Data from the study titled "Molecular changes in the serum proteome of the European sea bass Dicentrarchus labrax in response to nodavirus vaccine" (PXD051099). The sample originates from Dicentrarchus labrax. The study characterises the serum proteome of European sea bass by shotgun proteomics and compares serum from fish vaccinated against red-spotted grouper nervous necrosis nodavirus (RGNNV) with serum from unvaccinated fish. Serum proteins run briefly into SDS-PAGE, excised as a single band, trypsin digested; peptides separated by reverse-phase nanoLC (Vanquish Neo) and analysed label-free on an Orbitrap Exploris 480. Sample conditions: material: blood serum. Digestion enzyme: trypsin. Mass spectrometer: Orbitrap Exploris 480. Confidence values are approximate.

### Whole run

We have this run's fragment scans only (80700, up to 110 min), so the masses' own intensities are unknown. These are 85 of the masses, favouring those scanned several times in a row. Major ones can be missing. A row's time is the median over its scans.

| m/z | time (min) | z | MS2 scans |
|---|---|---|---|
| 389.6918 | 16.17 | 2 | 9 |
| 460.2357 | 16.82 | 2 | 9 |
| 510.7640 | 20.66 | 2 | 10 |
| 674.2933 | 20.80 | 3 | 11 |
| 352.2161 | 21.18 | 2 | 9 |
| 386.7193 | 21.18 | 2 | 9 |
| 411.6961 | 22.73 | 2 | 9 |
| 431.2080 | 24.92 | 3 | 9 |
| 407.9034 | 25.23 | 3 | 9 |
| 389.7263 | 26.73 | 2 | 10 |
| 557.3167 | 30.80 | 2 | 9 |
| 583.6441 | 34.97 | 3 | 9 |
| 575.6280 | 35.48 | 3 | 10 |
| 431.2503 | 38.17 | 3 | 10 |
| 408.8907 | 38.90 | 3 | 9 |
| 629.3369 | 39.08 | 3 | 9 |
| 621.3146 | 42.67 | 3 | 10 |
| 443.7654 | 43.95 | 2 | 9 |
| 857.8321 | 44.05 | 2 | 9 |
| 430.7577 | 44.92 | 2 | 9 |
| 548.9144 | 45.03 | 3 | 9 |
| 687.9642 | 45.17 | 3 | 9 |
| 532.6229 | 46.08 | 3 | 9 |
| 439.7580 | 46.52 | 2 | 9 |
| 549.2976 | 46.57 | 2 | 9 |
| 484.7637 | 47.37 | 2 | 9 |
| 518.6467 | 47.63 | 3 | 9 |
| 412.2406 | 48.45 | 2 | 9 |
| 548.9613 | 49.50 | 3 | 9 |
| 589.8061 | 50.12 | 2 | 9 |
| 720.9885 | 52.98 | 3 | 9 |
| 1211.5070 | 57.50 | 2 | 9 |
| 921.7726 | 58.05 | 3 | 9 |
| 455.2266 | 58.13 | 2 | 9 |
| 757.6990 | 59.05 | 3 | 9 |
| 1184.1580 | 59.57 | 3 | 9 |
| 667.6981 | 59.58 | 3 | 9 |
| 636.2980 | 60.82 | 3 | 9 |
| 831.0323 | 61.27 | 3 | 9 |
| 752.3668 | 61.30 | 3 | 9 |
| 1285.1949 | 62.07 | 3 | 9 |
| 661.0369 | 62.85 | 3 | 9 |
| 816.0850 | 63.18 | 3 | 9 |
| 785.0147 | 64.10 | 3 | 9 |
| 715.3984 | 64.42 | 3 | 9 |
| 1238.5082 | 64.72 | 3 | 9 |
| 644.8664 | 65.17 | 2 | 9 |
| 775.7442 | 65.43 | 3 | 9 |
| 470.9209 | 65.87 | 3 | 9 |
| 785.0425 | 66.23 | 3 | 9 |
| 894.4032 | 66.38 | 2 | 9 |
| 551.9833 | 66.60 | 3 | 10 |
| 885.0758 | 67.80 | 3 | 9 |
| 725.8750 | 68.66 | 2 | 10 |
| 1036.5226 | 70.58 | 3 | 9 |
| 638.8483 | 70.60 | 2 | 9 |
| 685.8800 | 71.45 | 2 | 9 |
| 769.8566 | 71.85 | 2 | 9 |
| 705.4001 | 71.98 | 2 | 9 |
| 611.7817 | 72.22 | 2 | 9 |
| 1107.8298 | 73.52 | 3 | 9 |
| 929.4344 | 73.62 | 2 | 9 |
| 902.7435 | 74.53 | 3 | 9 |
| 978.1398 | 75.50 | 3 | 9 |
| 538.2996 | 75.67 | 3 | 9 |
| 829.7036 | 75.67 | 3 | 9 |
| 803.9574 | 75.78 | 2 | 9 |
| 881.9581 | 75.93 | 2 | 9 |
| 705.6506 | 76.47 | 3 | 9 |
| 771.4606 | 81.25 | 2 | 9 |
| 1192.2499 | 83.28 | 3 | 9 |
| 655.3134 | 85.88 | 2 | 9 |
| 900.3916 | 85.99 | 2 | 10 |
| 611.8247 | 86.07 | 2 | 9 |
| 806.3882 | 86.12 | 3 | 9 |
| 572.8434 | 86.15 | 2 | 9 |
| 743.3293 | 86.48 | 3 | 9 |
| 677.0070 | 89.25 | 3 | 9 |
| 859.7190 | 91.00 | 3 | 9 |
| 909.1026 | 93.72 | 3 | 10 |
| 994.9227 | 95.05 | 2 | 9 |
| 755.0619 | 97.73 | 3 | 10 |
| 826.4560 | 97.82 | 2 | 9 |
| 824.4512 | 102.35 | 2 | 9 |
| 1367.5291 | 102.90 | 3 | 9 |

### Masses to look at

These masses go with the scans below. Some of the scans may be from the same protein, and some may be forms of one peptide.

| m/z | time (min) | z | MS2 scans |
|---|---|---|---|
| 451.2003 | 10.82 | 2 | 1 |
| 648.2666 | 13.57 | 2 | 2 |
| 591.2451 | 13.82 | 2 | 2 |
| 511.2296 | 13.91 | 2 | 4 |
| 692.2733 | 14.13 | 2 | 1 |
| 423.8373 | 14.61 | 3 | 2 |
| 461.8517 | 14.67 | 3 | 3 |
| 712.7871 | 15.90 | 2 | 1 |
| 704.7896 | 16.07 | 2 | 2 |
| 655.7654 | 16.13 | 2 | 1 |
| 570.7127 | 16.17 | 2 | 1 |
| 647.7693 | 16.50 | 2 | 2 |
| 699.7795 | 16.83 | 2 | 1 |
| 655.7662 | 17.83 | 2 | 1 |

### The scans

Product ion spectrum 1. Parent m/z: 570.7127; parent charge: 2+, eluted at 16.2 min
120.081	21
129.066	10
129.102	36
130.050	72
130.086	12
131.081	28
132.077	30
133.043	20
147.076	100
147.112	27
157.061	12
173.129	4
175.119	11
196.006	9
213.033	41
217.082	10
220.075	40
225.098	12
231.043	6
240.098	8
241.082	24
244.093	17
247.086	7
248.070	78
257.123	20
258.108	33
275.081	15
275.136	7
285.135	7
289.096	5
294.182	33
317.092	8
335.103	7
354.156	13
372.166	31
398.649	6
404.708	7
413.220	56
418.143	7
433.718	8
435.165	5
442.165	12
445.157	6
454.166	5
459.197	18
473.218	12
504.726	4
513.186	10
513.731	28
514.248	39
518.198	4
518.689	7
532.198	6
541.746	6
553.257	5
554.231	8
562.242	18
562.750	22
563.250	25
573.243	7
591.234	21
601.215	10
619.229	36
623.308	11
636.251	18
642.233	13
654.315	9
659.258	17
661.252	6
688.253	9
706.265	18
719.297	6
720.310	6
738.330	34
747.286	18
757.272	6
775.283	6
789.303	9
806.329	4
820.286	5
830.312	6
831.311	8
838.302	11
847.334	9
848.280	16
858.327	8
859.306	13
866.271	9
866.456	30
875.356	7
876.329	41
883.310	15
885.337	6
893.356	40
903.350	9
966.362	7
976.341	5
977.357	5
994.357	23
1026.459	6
Sequences that fit:
1) SC(cam)SFHSC(cam)QQ | 99%
Fragment annotation: imm F = 120.081; y1-H2O = 129.066; y1-NH3 = 130.050; imm C(cam) = 133.043; y1 = 147.076; a2 = 220.075; b2 = 248.070; y2-H2O = 257.123; y2-NH3 = 258.108; y2 = 275.136; b3-H2O = 317.092; b3 = 335.103; SFH-H2O internal = 354.156; SFH internal = 372.166; y3-NH3 = 418.143; y3 = 435.165; SFHS internal = 459.197; HSC(cam)Q internal = 513.186; y8-H2O^2+ = 518.198; y8-NH3^2+ = 518.689; C(cam)SFH internal = 532.198; a5 = 591.234; b5-H2O = 601.215; b5 = 619.229; y5-NH3 = 642.233; y5 = 659.258; b6-H2O = 688.253; b6 = 706.265; y6-NH3 = 789.303; y6 = 806.329; b7-H2O = 848.280; y7-H2O = 875.356; y7-NH3 = 876.329; y7 = 893.356; a8 = 966.362; b8-H2O = 976.341; b8 = 994.357

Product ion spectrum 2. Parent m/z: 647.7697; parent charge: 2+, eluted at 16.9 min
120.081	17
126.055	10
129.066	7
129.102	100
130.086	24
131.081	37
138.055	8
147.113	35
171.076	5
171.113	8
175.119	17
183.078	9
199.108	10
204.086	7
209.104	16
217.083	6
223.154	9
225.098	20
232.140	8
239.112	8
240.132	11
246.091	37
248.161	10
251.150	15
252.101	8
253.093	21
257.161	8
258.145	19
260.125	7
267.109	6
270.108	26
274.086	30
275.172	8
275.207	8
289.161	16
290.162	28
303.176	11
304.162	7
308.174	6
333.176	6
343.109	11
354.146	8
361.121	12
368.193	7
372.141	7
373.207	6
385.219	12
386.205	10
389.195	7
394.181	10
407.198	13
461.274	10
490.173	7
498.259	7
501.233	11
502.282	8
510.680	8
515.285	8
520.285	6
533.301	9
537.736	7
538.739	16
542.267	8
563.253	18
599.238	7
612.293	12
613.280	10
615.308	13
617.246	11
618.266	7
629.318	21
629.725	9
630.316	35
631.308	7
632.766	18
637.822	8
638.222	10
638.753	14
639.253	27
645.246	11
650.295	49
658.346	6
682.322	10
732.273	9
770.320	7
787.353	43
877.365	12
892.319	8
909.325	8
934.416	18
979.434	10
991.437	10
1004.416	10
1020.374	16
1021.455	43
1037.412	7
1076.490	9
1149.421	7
Sequences that fit:
1) (+26)-SC(cam)SFHSC(cam)QQK | 85%
Fragment annotation: imm F = 120.081; y1-H2O = 129.102; y1-NH3 = 130.086; y1 = 147.113; a2 = 246.091; y2-H2O = 257.161; y2-NH3 = 258.145; b2 = 274.086; y2 = 275.172; b3-H2O = 343.109; b3 = 361.121; y3-H2O = 385.219; y3-NH3 = 386.205; y6^2+ = 394.181; b4-H2O = 490.173; p-NH3^2+ = 639.253; b5 = 645.246; y5 = 650.295; b6 = 732.273; y6-NH3 = 770.320; y6 = 787.353; b7 = 892.319; y7 = 934.416; y8-NH3 = 1004.416; b8 = 1020.374; y8 = 1021.455

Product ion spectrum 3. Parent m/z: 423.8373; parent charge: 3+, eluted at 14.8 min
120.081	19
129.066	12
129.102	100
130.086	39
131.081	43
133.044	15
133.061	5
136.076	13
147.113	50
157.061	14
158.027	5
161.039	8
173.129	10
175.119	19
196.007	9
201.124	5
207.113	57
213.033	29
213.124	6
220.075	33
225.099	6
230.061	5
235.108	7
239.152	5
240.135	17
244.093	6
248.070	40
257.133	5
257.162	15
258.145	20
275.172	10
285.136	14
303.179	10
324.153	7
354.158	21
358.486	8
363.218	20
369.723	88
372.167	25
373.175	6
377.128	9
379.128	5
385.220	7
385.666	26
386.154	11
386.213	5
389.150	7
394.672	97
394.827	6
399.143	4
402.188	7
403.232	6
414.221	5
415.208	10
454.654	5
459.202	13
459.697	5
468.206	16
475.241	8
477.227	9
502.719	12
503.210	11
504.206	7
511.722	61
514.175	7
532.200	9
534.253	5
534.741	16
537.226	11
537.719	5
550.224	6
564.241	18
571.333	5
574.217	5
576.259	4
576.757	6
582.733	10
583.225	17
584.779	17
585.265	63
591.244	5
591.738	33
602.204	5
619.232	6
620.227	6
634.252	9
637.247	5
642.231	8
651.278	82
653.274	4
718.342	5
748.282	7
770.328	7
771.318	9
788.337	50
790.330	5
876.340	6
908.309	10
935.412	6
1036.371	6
Against scan 1, this peptide measures about 129.08 Da heavier. The peaks in common include scan 1's b2 and b5. Moved by the same mass: that scan's y3 to 564.241 (y4 here), y5 to 788.337 (y6 here), y6 to 935.412 (y7 here).
Sequences that fit:
1) SC(cam)SFHSC(cam)Q(deam)QK | 90%
Fragment annotation: imm F = 120.081; y1-H2O = 129.102; y1-NH3 = 130.086; imm C(cam) = 133.044; y1 = 147.113; SF-CO internal = 207.113; a2 = 220.075; HS internal = 225.099; b2-H2O = 230.061; SF internal = 235.108; b2 = 248.070; y2-H2O = 257.162; y2-NH3 = 258.145; y2 = 275.172; FH internal = 285.136; SFH-H2O internal = 354.158; SFH internal = 372.167; y6-H2O^2+ = 385.666; y6^2+ = 394.672; y9^3+ = 394.827; y7-H2O^2+ = 459.202; y7-NH3^2+ = 459.697; y7^2+ = 468.206; y8-H2O^2+ = 502.719; y8-NH3^2+ = 503.210; y8^2+ = 511.722; HSC(cam)Q(deam) internal = 514.175; C(cam)SFH internal = 532.200; y4 = 564.241; y9-H2O^2+ = 582.733; y9-NH3^2+ = 583.225; y9^2+ = 591.738; b5 = 619.232; y5-NH3 = 634.252; y5 = 651.278; y6-H2O = 770.328; y6 = 788.337; y7 = 935.412

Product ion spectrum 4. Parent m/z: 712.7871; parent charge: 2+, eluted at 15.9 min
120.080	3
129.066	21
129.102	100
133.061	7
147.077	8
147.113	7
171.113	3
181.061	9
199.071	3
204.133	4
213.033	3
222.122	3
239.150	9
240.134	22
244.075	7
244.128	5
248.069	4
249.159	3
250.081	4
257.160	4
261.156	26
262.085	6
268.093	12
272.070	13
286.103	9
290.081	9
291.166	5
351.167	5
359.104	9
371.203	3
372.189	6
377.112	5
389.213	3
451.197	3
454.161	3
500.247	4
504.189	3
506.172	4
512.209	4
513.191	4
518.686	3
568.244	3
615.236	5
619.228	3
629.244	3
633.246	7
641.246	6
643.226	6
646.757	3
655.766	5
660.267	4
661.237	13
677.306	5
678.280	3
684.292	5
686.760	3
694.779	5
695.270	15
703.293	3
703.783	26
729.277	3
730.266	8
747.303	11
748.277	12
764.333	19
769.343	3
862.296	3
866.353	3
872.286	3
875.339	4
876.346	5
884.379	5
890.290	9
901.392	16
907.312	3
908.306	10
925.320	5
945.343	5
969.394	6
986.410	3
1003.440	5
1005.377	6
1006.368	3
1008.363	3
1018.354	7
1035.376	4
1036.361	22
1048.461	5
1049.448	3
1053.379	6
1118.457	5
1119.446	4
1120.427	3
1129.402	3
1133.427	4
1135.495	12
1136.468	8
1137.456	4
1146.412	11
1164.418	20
Sequences that fit:
1) (ac)-SC(cam)SFHSC(cam)QQKN | 90%
Fragment annotation: imm F = 120.080; y1 = 133.061; y2-NH3 = 244.128; C(cam)S internal = 248.069; QK internal = 257.160; y2 = 261.156; a2 = 262.085; b2-H2O = 272.070; b2 = 290.081; b3-H2O = 359.104; y3-H2O = 371.203; y3-NH3 = 372.189; b3 = 377.112; y3 = 389.213; y7^2+ = 451.197; y4-NH3 = 500.247; SC(cam)QQ internal = 504.189; b4-H2O = 506.172; b8^2+ = 518.686; y9^2+ = 568.244; a5 = 633.246; b5-H2O = 643.226; b10^2+ = 646.757; y5-NH3 = 660.267; b5 = 661.237; y5 = 677.306; p-H2O^2+ = 703.783; b6-H2O = 730.266; y6-NH3 = 747.303; b6 = 748.277; y6 = 764.333; y7-NH3 = 884.379; b7-H2O = 890.290; y7 = 901.392; b7 = 908.306; a8 = 1008.363; b8-H2O = 1018.354; b8 = 1036.361; y8 = 1048.461; y9-NH3 = 1118.457; y9 = 1135.495; b9-H2O = 1146.412; b9 = 1164.418

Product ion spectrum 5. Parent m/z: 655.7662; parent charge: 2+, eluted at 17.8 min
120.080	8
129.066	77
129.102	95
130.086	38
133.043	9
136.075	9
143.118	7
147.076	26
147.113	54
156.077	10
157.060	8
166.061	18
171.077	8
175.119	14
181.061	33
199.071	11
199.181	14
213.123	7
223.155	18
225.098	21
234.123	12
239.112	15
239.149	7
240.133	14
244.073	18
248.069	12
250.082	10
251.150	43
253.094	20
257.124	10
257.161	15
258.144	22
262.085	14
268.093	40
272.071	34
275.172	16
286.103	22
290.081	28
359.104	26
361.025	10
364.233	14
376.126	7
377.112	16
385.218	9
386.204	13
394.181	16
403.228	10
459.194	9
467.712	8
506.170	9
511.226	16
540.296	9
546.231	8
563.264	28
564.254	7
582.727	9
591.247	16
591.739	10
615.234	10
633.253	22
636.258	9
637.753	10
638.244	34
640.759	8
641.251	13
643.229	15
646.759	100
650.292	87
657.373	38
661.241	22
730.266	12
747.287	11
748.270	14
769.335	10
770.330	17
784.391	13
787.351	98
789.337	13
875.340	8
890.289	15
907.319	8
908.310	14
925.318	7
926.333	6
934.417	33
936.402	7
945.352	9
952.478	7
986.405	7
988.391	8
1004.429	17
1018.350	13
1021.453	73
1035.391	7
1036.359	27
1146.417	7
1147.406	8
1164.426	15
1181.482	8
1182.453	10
Compared with scan 4, the neutral mass is about 114.04 Da lighter. Shared peaks include scan 4's b2, b3, b5, b6, b7, b8 and b9. Shifted by that mass: that scan's y2 to 147.113 (y1 here), y3 to 275.172 (y2 here), y5 to 563.264 (y4 here), y6 to 650.292 (y5 here), y7 to 787.351 (y6 here).
Sequences that fit:
1) (ac)-SC(cam)SFHSC(cam)QQK | 90%
Fragment annotation: imm F = 120.080; y1-H2O = 129.102; y1-NH3 = 130.086; imm C(cam) = 133.043; y1 = 147.113; HS internal = 225.098; C(cam)S internal = 248.069; QQ internal = 257.124; y2-H2O = 257.161; y2-NH3 = 258.144; a2 = 262.085; b2-H2O = 272.071; y2 = 275.172; b2 = 290.081; b3-H2O = 359.104; SC(cam)Q internal = 376.126; b3 = 377.112; y3-H2O = 385.218; y3-NH3 = 386.204; y6^2+ = 394.181; y3 = 403.228; y7-NH3^2+ = 459.194; y7^2+ = 467.712; b4-H2O = 506.170; y8^2+ = 511.226; y4-NH3 = 546.231; y4 = 563.264; y9-NH3^2+ = 582.727; y9^2+ = 591.247; b5-H2O = 643.229; p-H2O^2+ = 646.759; y5 = 650.292; b5 = 661.241; b6-H2O = 730.266; b6 = 748.270; y6-H2O = 769.335; y6-NH3 = 770.330; y6 = 787.351; b7-H2O = 890.289; b7 = 908.310; y7 = 934.417; y8-NH3 = 1004.429; b8-H2O = 1018.350; y8 = 1021.453; b8 = 1036.359; b9-H2O = 1146.417; b9-NH3 = 1147.406; b9 = 1164.426; y9 = 1181.482

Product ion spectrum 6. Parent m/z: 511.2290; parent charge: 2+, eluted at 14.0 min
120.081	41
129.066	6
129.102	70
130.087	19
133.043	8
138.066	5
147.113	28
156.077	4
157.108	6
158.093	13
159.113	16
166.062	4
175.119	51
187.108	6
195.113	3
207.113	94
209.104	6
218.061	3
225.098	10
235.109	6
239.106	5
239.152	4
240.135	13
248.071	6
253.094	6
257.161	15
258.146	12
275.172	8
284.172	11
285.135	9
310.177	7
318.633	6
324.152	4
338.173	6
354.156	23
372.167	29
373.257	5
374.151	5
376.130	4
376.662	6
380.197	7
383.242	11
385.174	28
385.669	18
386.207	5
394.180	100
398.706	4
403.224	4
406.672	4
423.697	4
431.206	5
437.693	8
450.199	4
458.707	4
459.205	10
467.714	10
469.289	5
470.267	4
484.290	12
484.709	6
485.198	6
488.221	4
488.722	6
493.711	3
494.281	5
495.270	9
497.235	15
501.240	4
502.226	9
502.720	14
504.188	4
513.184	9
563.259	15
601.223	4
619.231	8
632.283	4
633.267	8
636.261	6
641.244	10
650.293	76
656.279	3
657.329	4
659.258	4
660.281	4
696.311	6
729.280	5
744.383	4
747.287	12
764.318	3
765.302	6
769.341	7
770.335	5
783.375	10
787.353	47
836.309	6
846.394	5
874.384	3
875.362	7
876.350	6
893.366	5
Against scan 3, the neutral mass is about 248.05 Da lighter. The peaks in common include scan 3's y1 and y2. Moved by the same mass, divided by the ion's charge: scan 3's y9^2+ to 467.714 (y7^2+ here).
Sequences that fit:
1) SFHSC(cam)QQK | 99%
Fragment annotation: imm F = 120.081; y1-H2O = 129.102; y1-NH3 = 130.087; imm C(cam) = 133.043; y1 = 147.113; a2 = 207.113; HS internal = 225.098; b2 = 235.109; SC(cam) internal = 248.071; y2-H2O = 257.161; y2-NH3 = 258.146; y2 = 275.172; FH internal = 285.135; b3-H2O = 354.156; b3 = 372.167; b6^2+ = 374.151; SC(cam)Q internal = 376.130; y6-H2O^2+ = 385.174; y6-NH3^2+ = 385.669; y3-NH3 = 386.207; y6^2+ = 394.180; a4 = 431.206; y7-H2O^2+ = 458.707; b4 = 459.205; y7^2+ = 467.714; p-H2O^2+ = 502.226; p-NH3^2+ = 502.720; SC(cam)QQ internal = 504.188; y4 = 563.259; b5-H2O = 601.223; b5 = 619.231; y5-H2O = 632.283; y5-NH3 = 633.267; y5 = 650.293; b6-H2O = 729.280; b6 = 747.287; y6-H2O = 769.341; y6-NH3 = 770.335; y6 = 787.353

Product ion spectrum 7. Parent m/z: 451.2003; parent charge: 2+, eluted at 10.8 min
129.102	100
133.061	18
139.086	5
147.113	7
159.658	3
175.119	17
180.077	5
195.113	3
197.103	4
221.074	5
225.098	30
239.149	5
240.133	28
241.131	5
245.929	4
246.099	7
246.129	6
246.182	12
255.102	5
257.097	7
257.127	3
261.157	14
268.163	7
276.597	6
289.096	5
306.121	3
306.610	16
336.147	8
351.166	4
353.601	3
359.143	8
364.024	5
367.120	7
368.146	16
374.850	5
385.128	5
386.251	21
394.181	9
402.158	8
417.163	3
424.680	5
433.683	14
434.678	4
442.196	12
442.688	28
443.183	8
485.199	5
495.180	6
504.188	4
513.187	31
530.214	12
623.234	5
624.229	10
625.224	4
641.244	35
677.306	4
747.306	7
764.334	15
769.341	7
Against scan 4, this peptide measures about 523.17 Da lighter. The peaks in common include scan 4's y1, y2, y5 and y6. Shifted by that mass, divided by the ion's charge: that scan's b6 to 225.098 (b2 here), b7 to 385.128 (b3 here), b8 to 513.187 (b4 here), b8^2+ to 257.097 (b4^2+ here), b9 to 641.244 (b5 here).
Sequences that fit:
1) HSC(cam)QQKN | 98%
Fragment annotation: y1 = 133.061; a2 = 197.103; b2 = 225.098; b4^2+ = 257.097; y2 = 261.157; b3-H2O = 367.120; b3 = 385.128; p-H2O^2+ = 442.196; p-NH3^2+ = 442.688; b4-H2O = 495.180; SC(cam)QQ internal = 504.188; b4 = 513.187; b5-H2O = 623.234; b5 = 641.244; y5 = 677.306; y6-NH3 = 747.306; y6 = 764.334; b6 = 769.341

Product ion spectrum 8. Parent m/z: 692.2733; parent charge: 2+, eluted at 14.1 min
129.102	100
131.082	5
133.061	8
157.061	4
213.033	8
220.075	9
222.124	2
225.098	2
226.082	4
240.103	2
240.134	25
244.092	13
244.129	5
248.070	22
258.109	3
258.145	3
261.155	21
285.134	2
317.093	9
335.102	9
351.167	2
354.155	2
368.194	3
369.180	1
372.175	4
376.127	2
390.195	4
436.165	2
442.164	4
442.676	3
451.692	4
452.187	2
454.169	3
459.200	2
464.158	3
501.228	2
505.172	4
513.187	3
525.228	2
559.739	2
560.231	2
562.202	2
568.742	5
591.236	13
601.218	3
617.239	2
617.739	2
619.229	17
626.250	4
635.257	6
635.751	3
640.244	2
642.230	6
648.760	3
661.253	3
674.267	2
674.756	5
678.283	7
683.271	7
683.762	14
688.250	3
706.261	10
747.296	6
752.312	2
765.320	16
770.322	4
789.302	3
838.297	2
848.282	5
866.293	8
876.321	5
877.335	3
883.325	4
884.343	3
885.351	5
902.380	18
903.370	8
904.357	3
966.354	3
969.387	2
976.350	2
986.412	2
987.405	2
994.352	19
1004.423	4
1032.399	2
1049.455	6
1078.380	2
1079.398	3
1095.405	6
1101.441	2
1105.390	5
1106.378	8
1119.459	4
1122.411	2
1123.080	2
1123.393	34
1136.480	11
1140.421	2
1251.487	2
Against scan 3, the neutral mass is about 114.04 Da heavier. The peaks in common include scan 3's b2 and b5. Moved by the same mass, divided by the ion's charge: that scan's y1 to 261.155 (y2 here), y4 to 678.283 (y5 here), y5 to 765.320 (y6 here), y6 to 902.380 (y7 here), y6^2+ to 451.692 (y7^2+ here).
Sequences that fit:
1) SC(cam)SFHSC(cam)QQ(deam)KN | 99%
Fragment annotation: y1 = 133.061; a2 = 220.075; HS internal = 225.098; y2-NH3 = 244.129; b2 = 248.070; QQ(deam) internal = 258.109; Q(deam)K internal = 258.145; y2 = 261.155; FH internal = 285.134; b3-H2O = 317.093; b3 = 335.102; SC(cam)Q internal = 376.127; y3 = 390.195; y7^2+ = 451.692; SFHS internal = 459.200; b4-H2O = 464.158; y4-NH3 = 501.228; SC(cam)QQ(deam) internal = 505.172; HSC(cam)Q internal = 513.187; y8^2+ = 525.228; y9-H2O^2+ = 559.739; y9-NH3^2+ = 560.231; b9^2+ = 562.202; y9^2+ = 568.742; a5 = 591.236; b5-H2O = 601.218; b10-H2O^2+ = 617.239; b10-NH3^2+ = 617.739; b5 = 619.229; b10^2+ = 626.250; y10-NH3^2+ = 640.244; y10^2+ = 648.760; y5 = 678.283; p-H2O^2+ = 683.271; p-NH3^2+ = 683.762; b6-H2O = 688.250; b6 = 706.261; y6 = 765.320; a7 = 838.297; b7-H2O = 848.282; b7 = 866.293; y7-NH3 = 885.351; y7 = 902.380; a8 = 966.354; b8 = 994.352; y8 = 1049.455; a9 = 1095.405; b9-H2O = 1105.390; y9-NH3 = 1119.459; b9 = 1123.393; y9 = 1136.480; b10 = 1251.487

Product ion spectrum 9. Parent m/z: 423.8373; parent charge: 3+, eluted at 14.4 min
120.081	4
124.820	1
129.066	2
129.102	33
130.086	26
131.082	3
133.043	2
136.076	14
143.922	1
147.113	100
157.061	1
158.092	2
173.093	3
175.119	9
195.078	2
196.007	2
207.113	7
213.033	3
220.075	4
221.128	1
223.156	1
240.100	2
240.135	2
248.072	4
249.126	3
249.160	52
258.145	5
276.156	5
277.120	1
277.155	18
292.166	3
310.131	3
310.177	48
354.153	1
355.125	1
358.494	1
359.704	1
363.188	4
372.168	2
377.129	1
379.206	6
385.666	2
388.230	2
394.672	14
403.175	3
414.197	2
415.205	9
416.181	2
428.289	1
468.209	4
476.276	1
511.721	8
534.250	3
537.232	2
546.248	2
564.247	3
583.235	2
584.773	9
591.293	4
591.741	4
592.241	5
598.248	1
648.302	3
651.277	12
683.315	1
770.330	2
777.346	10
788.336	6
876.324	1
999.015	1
Same precursor as scan 3 and at about the same time. A modification may sit on another residue here, which would move the fragments between the two sites. The peaks in common include scan 3's y1, y4, y5, y6, y6^2+, y7^2+, y8^2+ and y9^2+.
Sequences that fit:
1) SC(cam)SFHSC(cam)QQ(deam)K | 95%
Fragment annotation: imm F = 120.081; y1-H2O = 129.102; y1-NH3 = 130.086; imm C(cam) = 133.043; y1 = 147.113; a2 = 220.075; b2 = 248.072; y2-H2O = 258.145; y2 = 276.156; SFH internal = 372.168; y6-H2O^2+ = 385.666; y6^2+ = 394.672; y7^2+ = 468.209; y8^2+ = 511.721; y4 = 564.247; y9^2+ = 591.741; y9^2+ isotope = 592.241; y5 = 651.277; y6-H2O = 770.330; y6 = 788.336

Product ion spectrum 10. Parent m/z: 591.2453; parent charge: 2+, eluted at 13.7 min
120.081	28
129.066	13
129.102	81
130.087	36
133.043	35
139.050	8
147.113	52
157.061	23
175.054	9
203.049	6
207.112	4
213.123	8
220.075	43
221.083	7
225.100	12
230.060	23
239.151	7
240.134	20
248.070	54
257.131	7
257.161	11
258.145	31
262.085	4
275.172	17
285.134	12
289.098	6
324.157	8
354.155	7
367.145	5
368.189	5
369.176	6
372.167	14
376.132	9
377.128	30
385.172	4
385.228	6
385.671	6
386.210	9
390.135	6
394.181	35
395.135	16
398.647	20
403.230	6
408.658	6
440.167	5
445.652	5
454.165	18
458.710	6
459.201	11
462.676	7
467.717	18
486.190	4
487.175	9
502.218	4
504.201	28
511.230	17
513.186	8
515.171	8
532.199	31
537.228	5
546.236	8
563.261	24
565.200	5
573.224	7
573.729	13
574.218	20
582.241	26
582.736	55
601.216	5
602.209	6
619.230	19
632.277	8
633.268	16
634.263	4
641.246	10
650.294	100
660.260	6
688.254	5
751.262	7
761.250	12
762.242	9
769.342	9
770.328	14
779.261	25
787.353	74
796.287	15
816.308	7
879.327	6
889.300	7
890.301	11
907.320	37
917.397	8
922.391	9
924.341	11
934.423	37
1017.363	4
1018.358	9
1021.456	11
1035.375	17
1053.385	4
Compared with scan 6, this peptide measures about 160.03 Da heavier. The peaks in common include that scan's y1, y2, y4, y5, y6, y6^2+ and y7^2+. Shifted by that mass: that scan's b2 to 395.135 (b3 here), b3 to 532.199 (b4 here), b4 to 619.230 (b5 here), b5 to 779.261 (b6 here), b6 to 907.320 (b7 here).
Sequences that fit:
1) C(cam)SFHSC(cam)QQK | 99%
Fragment annotation: imm F = 120.081; y1-H2O = 129.102; y1-NH3 = 130.087; a1 = 133.043; y1 = 147.113; a2 = 220.075; HS internal = 225.100; b2-H2O = 230.060; b2 = 248.070; y2-H2O = 257.161; y2-NH3 = 258.145; y2 = 275.172; FH internal = 285.134; C(cam)Q internal = 289.098; SFH-H2O internal = 354.155; a3 = 367.145; SFH internal = 372.167; SC(cam)Q internal = 376.132; b3-H2O = 377.128; y6-H2O^2+ = 385.172; y6-NH3^2+ = 385.671; b6^2+ = 390.135; y6^2+ = 394.181; b3 = 395.135; y3 = 403.230; b7-NH3^2+ = 445.652; b7^2+ = 454.165; y7-H2O^2+ = 458.710; y7-NH3^2+ = 459.201; y7^2+ = 467.717; a4 = 504.201; y8^2+ = 511.230; HSC(cam)Q internal = 513.186; b4 = 532.199; y4-NH3 = 546.236; y4 = 563.261; p-H2O^2+ = 582.241; p-NH3^2+ = 582.736; b5-H2O = 601.216; b5 = 619.230; y5-H2O = 632.277; y5-NH3 = 633.268; y5 = 650.294; a6 = 751.262; b6-H2O = 761.250; y6-H2O = 769.342; y6-NH3 = 770.328; b6 = 779.261; y6 = 787.353; a7 = 879.327; b7-NH3 = 890.301; b7 = 907.320; y7-NH3 = 917.397; y7 = 934.423; b8-H2O = 1017.363; b8-NH3 = 1018.358; y8 = 1021.456; b8 = 1035.375

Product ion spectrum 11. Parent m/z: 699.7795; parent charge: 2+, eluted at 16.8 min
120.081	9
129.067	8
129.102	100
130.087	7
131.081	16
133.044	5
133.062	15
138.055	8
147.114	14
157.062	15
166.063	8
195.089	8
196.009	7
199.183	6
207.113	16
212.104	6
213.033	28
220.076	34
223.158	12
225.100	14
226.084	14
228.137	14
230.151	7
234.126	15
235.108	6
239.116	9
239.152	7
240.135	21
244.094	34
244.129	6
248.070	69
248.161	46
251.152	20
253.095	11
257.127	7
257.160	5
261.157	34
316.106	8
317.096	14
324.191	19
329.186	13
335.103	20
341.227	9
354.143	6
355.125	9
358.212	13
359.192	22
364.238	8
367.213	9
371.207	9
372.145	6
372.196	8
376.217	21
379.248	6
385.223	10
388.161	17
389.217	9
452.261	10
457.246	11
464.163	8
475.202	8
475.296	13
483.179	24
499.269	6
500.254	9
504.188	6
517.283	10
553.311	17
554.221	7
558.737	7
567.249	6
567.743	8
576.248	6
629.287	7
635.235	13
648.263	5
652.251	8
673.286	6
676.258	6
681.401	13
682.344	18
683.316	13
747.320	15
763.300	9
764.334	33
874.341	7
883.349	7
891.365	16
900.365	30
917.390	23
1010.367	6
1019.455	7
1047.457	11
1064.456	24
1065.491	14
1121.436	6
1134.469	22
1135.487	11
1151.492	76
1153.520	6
Compared with scan 8, the neutral mass is about 15.01 Da heavier. Shared peaks include that scan's b2, b3, y1 and y2. Moved by the same mass, divided by the ion's charge: scan 8's y7 to 917.390, y8 to 1064.456, y9 to 1151.492, y9^2+ to 576.248.
Sequences that fit:
1) SC(cam)SFH(ox)SC(cam)QQKN | 90%
Fragment annotation: imm F = 120.081; imm C(cam) = 133.044; y1 = 133.062; a2 = 220.076; y2-NH3 = 244.129; b2 = 248.070; y2 = 261.157; b3-H2O = 317.096; b3 = 335.103; y3-H2O = 371.207; QQK internal = 385.223; SFH(ox) internal = 388.161; y3 = 389.217; b4-H2O = 464.163; y4-NH3 = 500.254; SC(cam)QQ internal = 504.188; y4 = 517.283; y9-H2O^2+ = 567.249; y9-NH3^2+ = 567.743; y9^2+ = 576.248; b5 = 635.235; y6-NH3 = 747.320; y6 = 764.334; y7-NH3 = 900.365; y7 = 917.390; y8 = 1064.456; y9-NH3 = 1134.469; y9 = 1151.492

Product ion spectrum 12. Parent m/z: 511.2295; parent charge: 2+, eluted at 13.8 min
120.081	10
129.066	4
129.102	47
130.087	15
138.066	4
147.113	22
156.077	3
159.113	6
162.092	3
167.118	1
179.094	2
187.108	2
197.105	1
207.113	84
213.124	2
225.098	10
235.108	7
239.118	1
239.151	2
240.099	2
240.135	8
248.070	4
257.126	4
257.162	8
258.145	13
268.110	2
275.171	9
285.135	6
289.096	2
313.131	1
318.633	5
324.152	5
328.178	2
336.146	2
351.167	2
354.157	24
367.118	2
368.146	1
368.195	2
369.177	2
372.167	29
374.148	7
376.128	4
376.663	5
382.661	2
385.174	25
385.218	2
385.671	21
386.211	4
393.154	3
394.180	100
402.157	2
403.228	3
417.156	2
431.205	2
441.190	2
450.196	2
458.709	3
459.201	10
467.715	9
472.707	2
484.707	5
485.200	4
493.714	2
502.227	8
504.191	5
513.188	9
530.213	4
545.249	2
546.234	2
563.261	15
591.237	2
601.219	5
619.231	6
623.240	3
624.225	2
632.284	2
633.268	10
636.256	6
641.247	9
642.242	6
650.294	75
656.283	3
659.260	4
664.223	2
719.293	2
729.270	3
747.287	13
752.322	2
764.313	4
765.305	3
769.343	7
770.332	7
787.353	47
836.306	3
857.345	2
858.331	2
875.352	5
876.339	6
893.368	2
The same precursor as scan 6 and at about the same time. Recurring here: that scan's b6^2+, y1, y2, y4, y5, y6, y6^2+ and y7^2+.
Sequences that fit:
1) SFHSC(cam)QQK | 99%
Fragment annotation: imm F = 120.081; y1-H2O = 129.102; y1-NH3 = 130.087; y1 = 147.113; HS-CO internal = 197.105; a2 = 207.113; HS internal = 225.098; b2 = 235.108; SC(cam) internal = 248.070; QQ internal = 257.126; y2-H2O = 257.162; y2-NH3 = 258.145; y2 = 275.171; FH internal = 285.135; C(cam)Q internal = 289.096; b3-H2O = 354.157; b3 = 372.167; b6^2+ = 374.148; SC(cam)Q internal = 376.128; y6-H2O^2+ = 385.174; y3-H2O = 385.218; y6-NH3^2+ = 385.671; y6^2+ = 394.180; y3 = 403.228; C(cam)QQ internal = 417.156; a4 = 431.205; b4-H2O = 441.190; y7-H2O^2+ = 458.709; b4 = 459.201; y7^2+ = 467.715; p-H2O^2+ = 502.227; SC(cam)QQ internal = 504.191; HSC(cam)Q internal = 513.188; y4-H2O = 545.249; y4-NH3 = 546.234; y4 = 563.261; a5 = 591.237; b5-H2O = 601.219; b5 = 619.231; y5-H2O = 632.284; y5-NH3 = 633.268; y5 = 650.294; a6 = 719.293; b6 = 747.287; y6-H2O = 769.343; y6-NH3 = 770.332; y6 = 787.353; b7-H2O = 857.345; b7 = 875.352

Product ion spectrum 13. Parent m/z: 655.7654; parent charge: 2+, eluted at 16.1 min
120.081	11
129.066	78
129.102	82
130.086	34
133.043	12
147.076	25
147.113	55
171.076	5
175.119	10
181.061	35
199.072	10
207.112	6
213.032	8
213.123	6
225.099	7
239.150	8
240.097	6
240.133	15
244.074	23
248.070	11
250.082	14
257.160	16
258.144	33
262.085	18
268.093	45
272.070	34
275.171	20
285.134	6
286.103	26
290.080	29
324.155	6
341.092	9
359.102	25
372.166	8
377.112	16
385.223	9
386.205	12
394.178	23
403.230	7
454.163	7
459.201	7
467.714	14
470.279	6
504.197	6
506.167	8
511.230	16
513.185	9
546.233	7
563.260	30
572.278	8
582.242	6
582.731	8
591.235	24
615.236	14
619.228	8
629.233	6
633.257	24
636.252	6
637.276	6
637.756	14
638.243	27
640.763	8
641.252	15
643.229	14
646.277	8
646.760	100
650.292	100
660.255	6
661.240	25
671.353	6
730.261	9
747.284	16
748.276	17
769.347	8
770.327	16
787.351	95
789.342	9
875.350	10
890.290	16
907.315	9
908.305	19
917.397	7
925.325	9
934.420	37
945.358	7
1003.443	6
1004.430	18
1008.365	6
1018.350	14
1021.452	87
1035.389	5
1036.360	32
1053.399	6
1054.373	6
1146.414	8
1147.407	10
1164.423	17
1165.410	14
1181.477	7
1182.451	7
Same precursor as scan 5, but 2 min earlier. The peaks in common include scan 5's y5, y6, y6^2+, y7, y7^2+, y8, y8^2+ and y9.
Sequences that fit:
1) (ac)-SC(cam)SFHSC(cam)QQK | 90%
Fragment annotation: imm F = 120.081; y1-H2O = 129.102; y1-NH3 = 130.086; imm C(cam) = 133.043; y1 = 147.113; HS internal = 225.099; C(cam)S internal = 248.070; y2-H2O = 257.160; y2-NH3 = 258.144; a2 = 262.085; b2-H2O = 272.070; y2 = 275.171; FH internal = 285.134; b2 = 290.080; b3-H2O = 359.102; SFH internal = 372.166; b3 = 377.112; y3-NH3 = 386.205; y6^2+ = 394.178; y3 = 403.230; y7-NH3^2+ = 459.201; y7^2+ = 467.714; b4-H2O = 506.167; y8^2+ = 511.230; HSC(cam)Q internal = 513.185; y4-NH3 = 546.233; y4 = 563.260; y9-H2O^2+ = 582.242; y9-NH3^2+ = 582.731; b5-H2O = 643.229; p-H2O^2+ = 646.760; y5 = 650.292; b5 = 661.240; b6-H2O = 730.261; b6 = 748.276; y6-H2O = 769.347; y6-NH3 = 770.327; y6 = 787.351; b7-H2O = 890.290; b7 = 908.305; y7-NH3 = 917.397; y7 = 934.420; y8-H2O = 1003.443; y8-NH3 = 1004.430; a8 = 1008.365; b8-H2O = 1018.350; y8 = 1021.452; b8 = 1036.360; b9-H2O = 1146.414; b9 = 1164.423; y9 = 1181.477

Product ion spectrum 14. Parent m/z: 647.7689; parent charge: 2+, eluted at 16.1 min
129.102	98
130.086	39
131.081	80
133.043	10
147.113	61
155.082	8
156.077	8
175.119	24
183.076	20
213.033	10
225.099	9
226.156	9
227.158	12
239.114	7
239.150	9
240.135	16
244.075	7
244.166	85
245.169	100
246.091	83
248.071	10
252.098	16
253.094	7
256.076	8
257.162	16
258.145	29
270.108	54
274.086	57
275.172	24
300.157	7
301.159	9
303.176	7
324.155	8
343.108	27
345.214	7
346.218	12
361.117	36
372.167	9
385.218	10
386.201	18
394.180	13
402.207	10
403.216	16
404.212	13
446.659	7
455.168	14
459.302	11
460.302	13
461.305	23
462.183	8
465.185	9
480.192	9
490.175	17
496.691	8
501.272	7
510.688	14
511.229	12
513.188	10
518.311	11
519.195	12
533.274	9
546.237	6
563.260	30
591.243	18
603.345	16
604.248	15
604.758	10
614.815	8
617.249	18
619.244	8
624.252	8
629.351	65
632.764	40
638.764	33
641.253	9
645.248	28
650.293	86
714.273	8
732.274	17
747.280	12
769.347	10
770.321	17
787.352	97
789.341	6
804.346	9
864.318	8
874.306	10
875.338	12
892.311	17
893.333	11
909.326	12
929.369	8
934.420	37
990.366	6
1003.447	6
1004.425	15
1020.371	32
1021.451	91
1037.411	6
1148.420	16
Same precursor as scan 2. Recurring here: that scan's b8, y1, y2, y5, y6, y6^2+, y7 and y8.
Sequences that fit:
1) (+26)-SC(cam)SFHSC(cam)QQK | 90%
Fragment annotation: y1-H2O = 129.102; y1-NH3 = 130.086; imm C(cam) = 133.043; y1 = 147.113; HS internal = 225.099; a2 = 246.091; C(cam)S internal = 248.071; b2-H2O = 256.076; y2-H2O = 257.162; y2-NH3 = 258.145; b2 = 274.086; y2 = 275.172; b3-H2O = 343.108; b3 = 361.117; SFH internal = 372.167; y3-H2O = 385.218; y3-NH3 = 386.201; y6^2+ = 394.180; b7^2+ = 446.659; b4-H2O = 490.175; b8^2+ = 510.688; y8^2+ = 511.229; HSC(cam)Q internal = 513.188; y4-NH3 = 546.237; y4 = 563.260; y9^2+ = 591.243; a5 = 617.249; p-H2O^2+ = 638.764; b5 = 645.248; y5 = 650.293; b6-H2O = 714.273; b6 = 732.274; y6-H2O = 769.347; y6-NH3 = 770.321; y6 = 787.352; a7 = 864.318; b7-H2O = 874.306; b7 = 892.311; y7 = 934.420; y8-H2O = 1003.447; y8-NH3 = 1004.425; b8 = 1020.371; y8 = 1021.451; b9 = 1148.420

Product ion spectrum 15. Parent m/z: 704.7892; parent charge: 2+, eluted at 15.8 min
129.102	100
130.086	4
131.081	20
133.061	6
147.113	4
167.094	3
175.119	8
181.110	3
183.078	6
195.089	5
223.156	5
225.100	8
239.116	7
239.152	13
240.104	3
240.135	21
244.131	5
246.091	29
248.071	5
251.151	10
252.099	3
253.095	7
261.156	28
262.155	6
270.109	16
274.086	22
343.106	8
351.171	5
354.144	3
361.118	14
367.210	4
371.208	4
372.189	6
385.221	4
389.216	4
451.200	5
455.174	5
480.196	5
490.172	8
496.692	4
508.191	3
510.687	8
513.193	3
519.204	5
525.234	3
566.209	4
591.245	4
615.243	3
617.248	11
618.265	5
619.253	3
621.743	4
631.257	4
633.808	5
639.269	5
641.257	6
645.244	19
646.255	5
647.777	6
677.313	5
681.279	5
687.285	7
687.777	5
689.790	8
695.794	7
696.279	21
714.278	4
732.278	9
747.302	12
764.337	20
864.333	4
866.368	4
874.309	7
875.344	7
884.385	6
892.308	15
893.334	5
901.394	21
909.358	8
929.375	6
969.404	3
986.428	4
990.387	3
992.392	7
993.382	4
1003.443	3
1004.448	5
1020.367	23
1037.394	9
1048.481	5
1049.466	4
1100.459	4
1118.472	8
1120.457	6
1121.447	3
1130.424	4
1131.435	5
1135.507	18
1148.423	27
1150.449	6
Compared with scan 2, this peptide measures about 114.04 Da heavier. Recurring here: that scan's b2, b3, b5, b6, b7 and b8. Moved by the same mass, divided by the ion's charge: scan 2's y1 to 261.156 (y2 here), y2 to 389.216 (y3 here), y5 to 764.337 (y6 here), y6 to 901.394 (y7 here), y6^2+ to 451.200 (y7^2+ here).
Sequences that fit:
1) (+26)-SC(cam)SFHSC(cam)QQKN | 85%
Fragment annotation: y1 = 133.061; HS internal = 225.100; y2-NH3 = 244.131; a2 = 246.091; C(cam)S internal = 248.071; y2 = 261.156; b2 = 274.086; b3-H2O = 343.106; b3 = 361.118; y3-NH3 = 372.189; QQK internal = 385.221; y3 = 389.216; y7^2+ = 451.200; b4-H2O = 490.172; b4 = 508.191; b8^2+ = 510.687; b9-NH3^2+ = 566.209; a5 = 617.248; y10-H2O^2+ = 639.269; b5 = 645.244; y5 = 677.313; p-H2O^2+ = 695.794; p-NH3^2+ = 696.279; b6-H2O = 714.278; b6 = 732.278; y6-NH3 = 747.302; y6 = 764.337; b7-H2O = 874.309; b7 = 892.308; y7 = 901.394; b8 = 1020.367; y9-NH3 = 1118.472; b9-H2O = 1130.424; b9-H2O isotope = 1131.435; y9 = 1135.507; b9 = 1148.423

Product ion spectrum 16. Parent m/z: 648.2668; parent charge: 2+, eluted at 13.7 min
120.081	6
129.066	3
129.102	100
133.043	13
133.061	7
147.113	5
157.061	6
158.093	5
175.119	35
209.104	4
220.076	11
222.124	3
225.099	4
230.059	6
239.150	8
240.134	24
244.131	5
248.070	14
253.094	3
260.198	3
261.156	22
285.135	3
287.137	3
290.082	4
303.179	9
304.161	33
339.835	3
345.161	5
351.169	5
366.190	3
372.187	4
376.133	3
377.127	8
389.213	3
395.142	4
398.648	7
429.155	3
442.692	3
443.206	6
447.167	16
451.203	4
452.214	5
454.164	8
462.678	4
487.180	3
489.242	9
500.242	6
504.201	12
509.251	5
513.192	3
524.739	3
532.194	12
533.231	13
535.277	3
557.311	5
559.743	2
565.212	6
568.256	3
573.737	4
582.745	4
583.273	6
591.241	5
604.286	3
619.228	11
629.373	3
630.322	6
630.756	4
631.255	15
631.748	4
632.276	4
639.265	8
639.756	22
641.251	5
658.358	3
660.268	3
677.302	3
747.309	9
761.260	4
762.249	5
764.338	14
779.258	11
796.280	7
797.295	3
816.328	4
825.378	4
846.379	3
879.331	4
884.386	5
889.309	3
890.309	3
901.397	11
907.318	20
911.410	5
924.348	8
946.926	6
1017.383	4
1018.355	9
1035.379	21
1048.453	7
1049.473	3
Against scan 10, the neutral mass is about 114.04 Da heavier. The peaks in common include that scan's b2, b3, b4, b5, b6, b7, b7^2+ and b8. Shifted by that mass: scan 10's y1 to 261.156 (y2 here), y2 to 389.213 (y3 here), y4 to 677.302 (y5 here), y5 to 764.338 (y6 here), y6 to 901.397 (y7 here).
Sequences that fit:
1) C(cam)SFHSC(cam)QQKN | 99%
Fragment annotation: imm F = 120.081; a1 = 133.043; y1 = 133.061; a2 = 220.076; b2-H2O = 230.059; y2-NH3 = 244.131; b2 = 248.070; y2 = 261.156; y3-NH3 = 372.187; b3-H2O = 377.127; y3 = 389.213; b3 = 395.142; y7-NH3^2+ = 442.692; y7^2+ = 451.203; b7^2+ = 454.164; y4-NH3 = 500.242; a4 = 504.201; y8^2+ = 524.739; b4 = 532.194; y9-NH3^2+ = 559.743; y9^2+ = 568.256; b9-NH3^2+ = 573.737; b5 = 619.228; p-H2O^2+ = 639.265; p-NH3^2+ = 639.756; y5-NH3 = 660.268; y5 = 677.302; y6-NH3 = 747.309; b6-H2O = 761.260; y6 = 764.338; b6 = 779.258; a7 = 879.331; b7-H2O = 889.309; b7-NH3 = 890.309; y7 = 901.397; b7 = 907.318; b8-H2O = 1017.383; b8-NH3 = 1018.355; b8 = 1035.379; y8 = 1048.453

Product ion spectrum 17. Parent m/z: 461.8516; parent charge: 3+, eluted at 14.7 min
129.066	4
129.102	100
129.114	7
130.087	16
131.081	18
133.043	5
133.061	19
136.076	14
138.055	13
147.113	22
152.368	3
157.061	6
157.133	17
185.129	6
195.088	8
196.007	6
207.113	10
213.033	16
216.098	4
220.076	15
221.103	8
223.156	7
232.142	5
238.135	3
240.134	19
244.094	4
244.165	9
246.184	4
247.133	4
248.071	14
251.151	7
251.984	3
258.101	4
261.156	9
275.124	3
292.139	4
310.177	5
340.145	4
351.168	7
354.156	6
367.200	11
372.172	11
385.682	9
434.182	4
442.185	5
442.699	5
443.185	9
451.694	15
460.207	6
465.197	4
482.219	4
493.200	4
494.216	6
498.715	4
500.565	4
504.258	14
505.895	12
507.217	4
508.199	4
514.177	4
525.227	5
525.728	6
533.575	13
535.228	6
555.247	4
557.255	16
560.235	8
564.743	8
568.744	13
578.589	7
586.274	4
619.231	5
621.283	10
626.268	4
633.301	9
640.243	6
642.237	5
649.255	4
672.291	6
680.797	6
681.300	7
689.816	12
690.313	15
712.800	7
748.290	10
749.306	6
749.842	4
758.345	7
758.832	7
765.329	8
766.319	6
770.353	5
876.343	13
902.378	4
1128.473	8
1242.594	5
Same neutral mass as scan 8, in a different charge state. The peaks in common include scan 8's b2, b5, y1, y2, y7, y7^2+, y8^2+ and y9^2+.
Sequences that fit:
1) SC(cam)SFHSC(cam)QQ(deam)KN | 60%
2) SC(cam)SFHSC(cam)Q(deam)QKN | 40%
Fragment annotation (first sequence): y2^2+ = 131.081; imm C(cam) = 133.043; y1 = 133.061; a2 = 220.076; b2 = 248.071; y2 = 261.156; y7-NH3^2+ = 443.185; y7^2+ = 451.694; y8^2+ = 525.227; y8^2+ isotope = 525.728; y9-NH3^2+ = 560.235; y9^2+ = 568.744; b5 = 619.231; y10-NH3^2+ = 640.243; y6-NH3 = 748.290; y7 = 902.378

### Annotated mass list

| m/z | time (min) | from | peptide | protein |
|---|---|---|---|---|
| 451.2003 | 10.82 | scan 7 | HSC(cam)QQKN | Serotransferrin (A0A8C4EEN9) |
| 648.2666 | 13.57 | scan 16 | C(cam)SFHSC(cam)QQKN | Serotransferrin (A0A8C4EEN9) |
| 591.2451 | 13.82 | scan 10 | C(cam)SFHSC(cam)QQK | Serotransferrin (A0A8C4EEN9) |
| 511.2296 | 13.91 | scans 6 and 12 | SFHSC(cam)QQK | Serotransferrin (A0A8C4EEN9) |
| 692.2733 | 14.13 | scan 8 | SC(cam)SFHSC(cam)QQ(deam)KN | Serotransferrin (A0A8C4EEN9) |
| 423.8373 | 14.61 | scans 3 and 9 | SC(cam)SFHSC(cam)QQ(deam)K | Serotransferrin (A0A8C4EEN9) |
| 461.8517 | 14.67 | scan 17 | SC(cam)SFHSC(cam)QQ(deam)KN (site uncertain) | Serotransferrin (A0A8C4EEN9) |
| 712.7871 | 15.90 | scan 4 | (ac)-SC(cam)SFHSC(cam)QQKN | Serotransferrin (A0A8C4EEN9) |
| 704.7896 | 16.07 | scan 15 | (+26)-SC(cam)SFHSC(cam)QQKN | Serotransferrin (A0A8C4EEN9) |
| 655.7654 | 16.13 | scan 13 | (ac)-SC(cam)SFHSC(cam)QQK | Serotransferrin (A0A8C4EEN9) |
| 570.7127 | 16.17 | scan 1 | SC(cam)SFHSC(cam)QQ | Serotransferrin (A0A8C4EEN9) |
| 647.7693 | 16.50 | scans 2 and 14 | (+26)-SC(cam)SFHSC(cam)QQK | Serotransferrin (A0A8C4EEN9) |
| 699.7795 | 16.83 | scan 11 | SC(cam)SFH(ox)SC(cam)QQKN | Serotransferrin (A0A8C4EEN9) |
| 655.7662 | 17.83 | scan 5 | (ac)-SC(cam)SFHSC(cam)QQK | Serotransferrin (A0A8C4EEN9) |

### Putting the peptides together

- Scans 1, 2, 3, 4, 5, 6, 7, 8, 9, 10, 11, 12, 13, 14, 15, 16 and 17: 7 peptides of Serotransferrin (A0A8C4EEN9). These scans cover residues 675-685 of its 685 residues.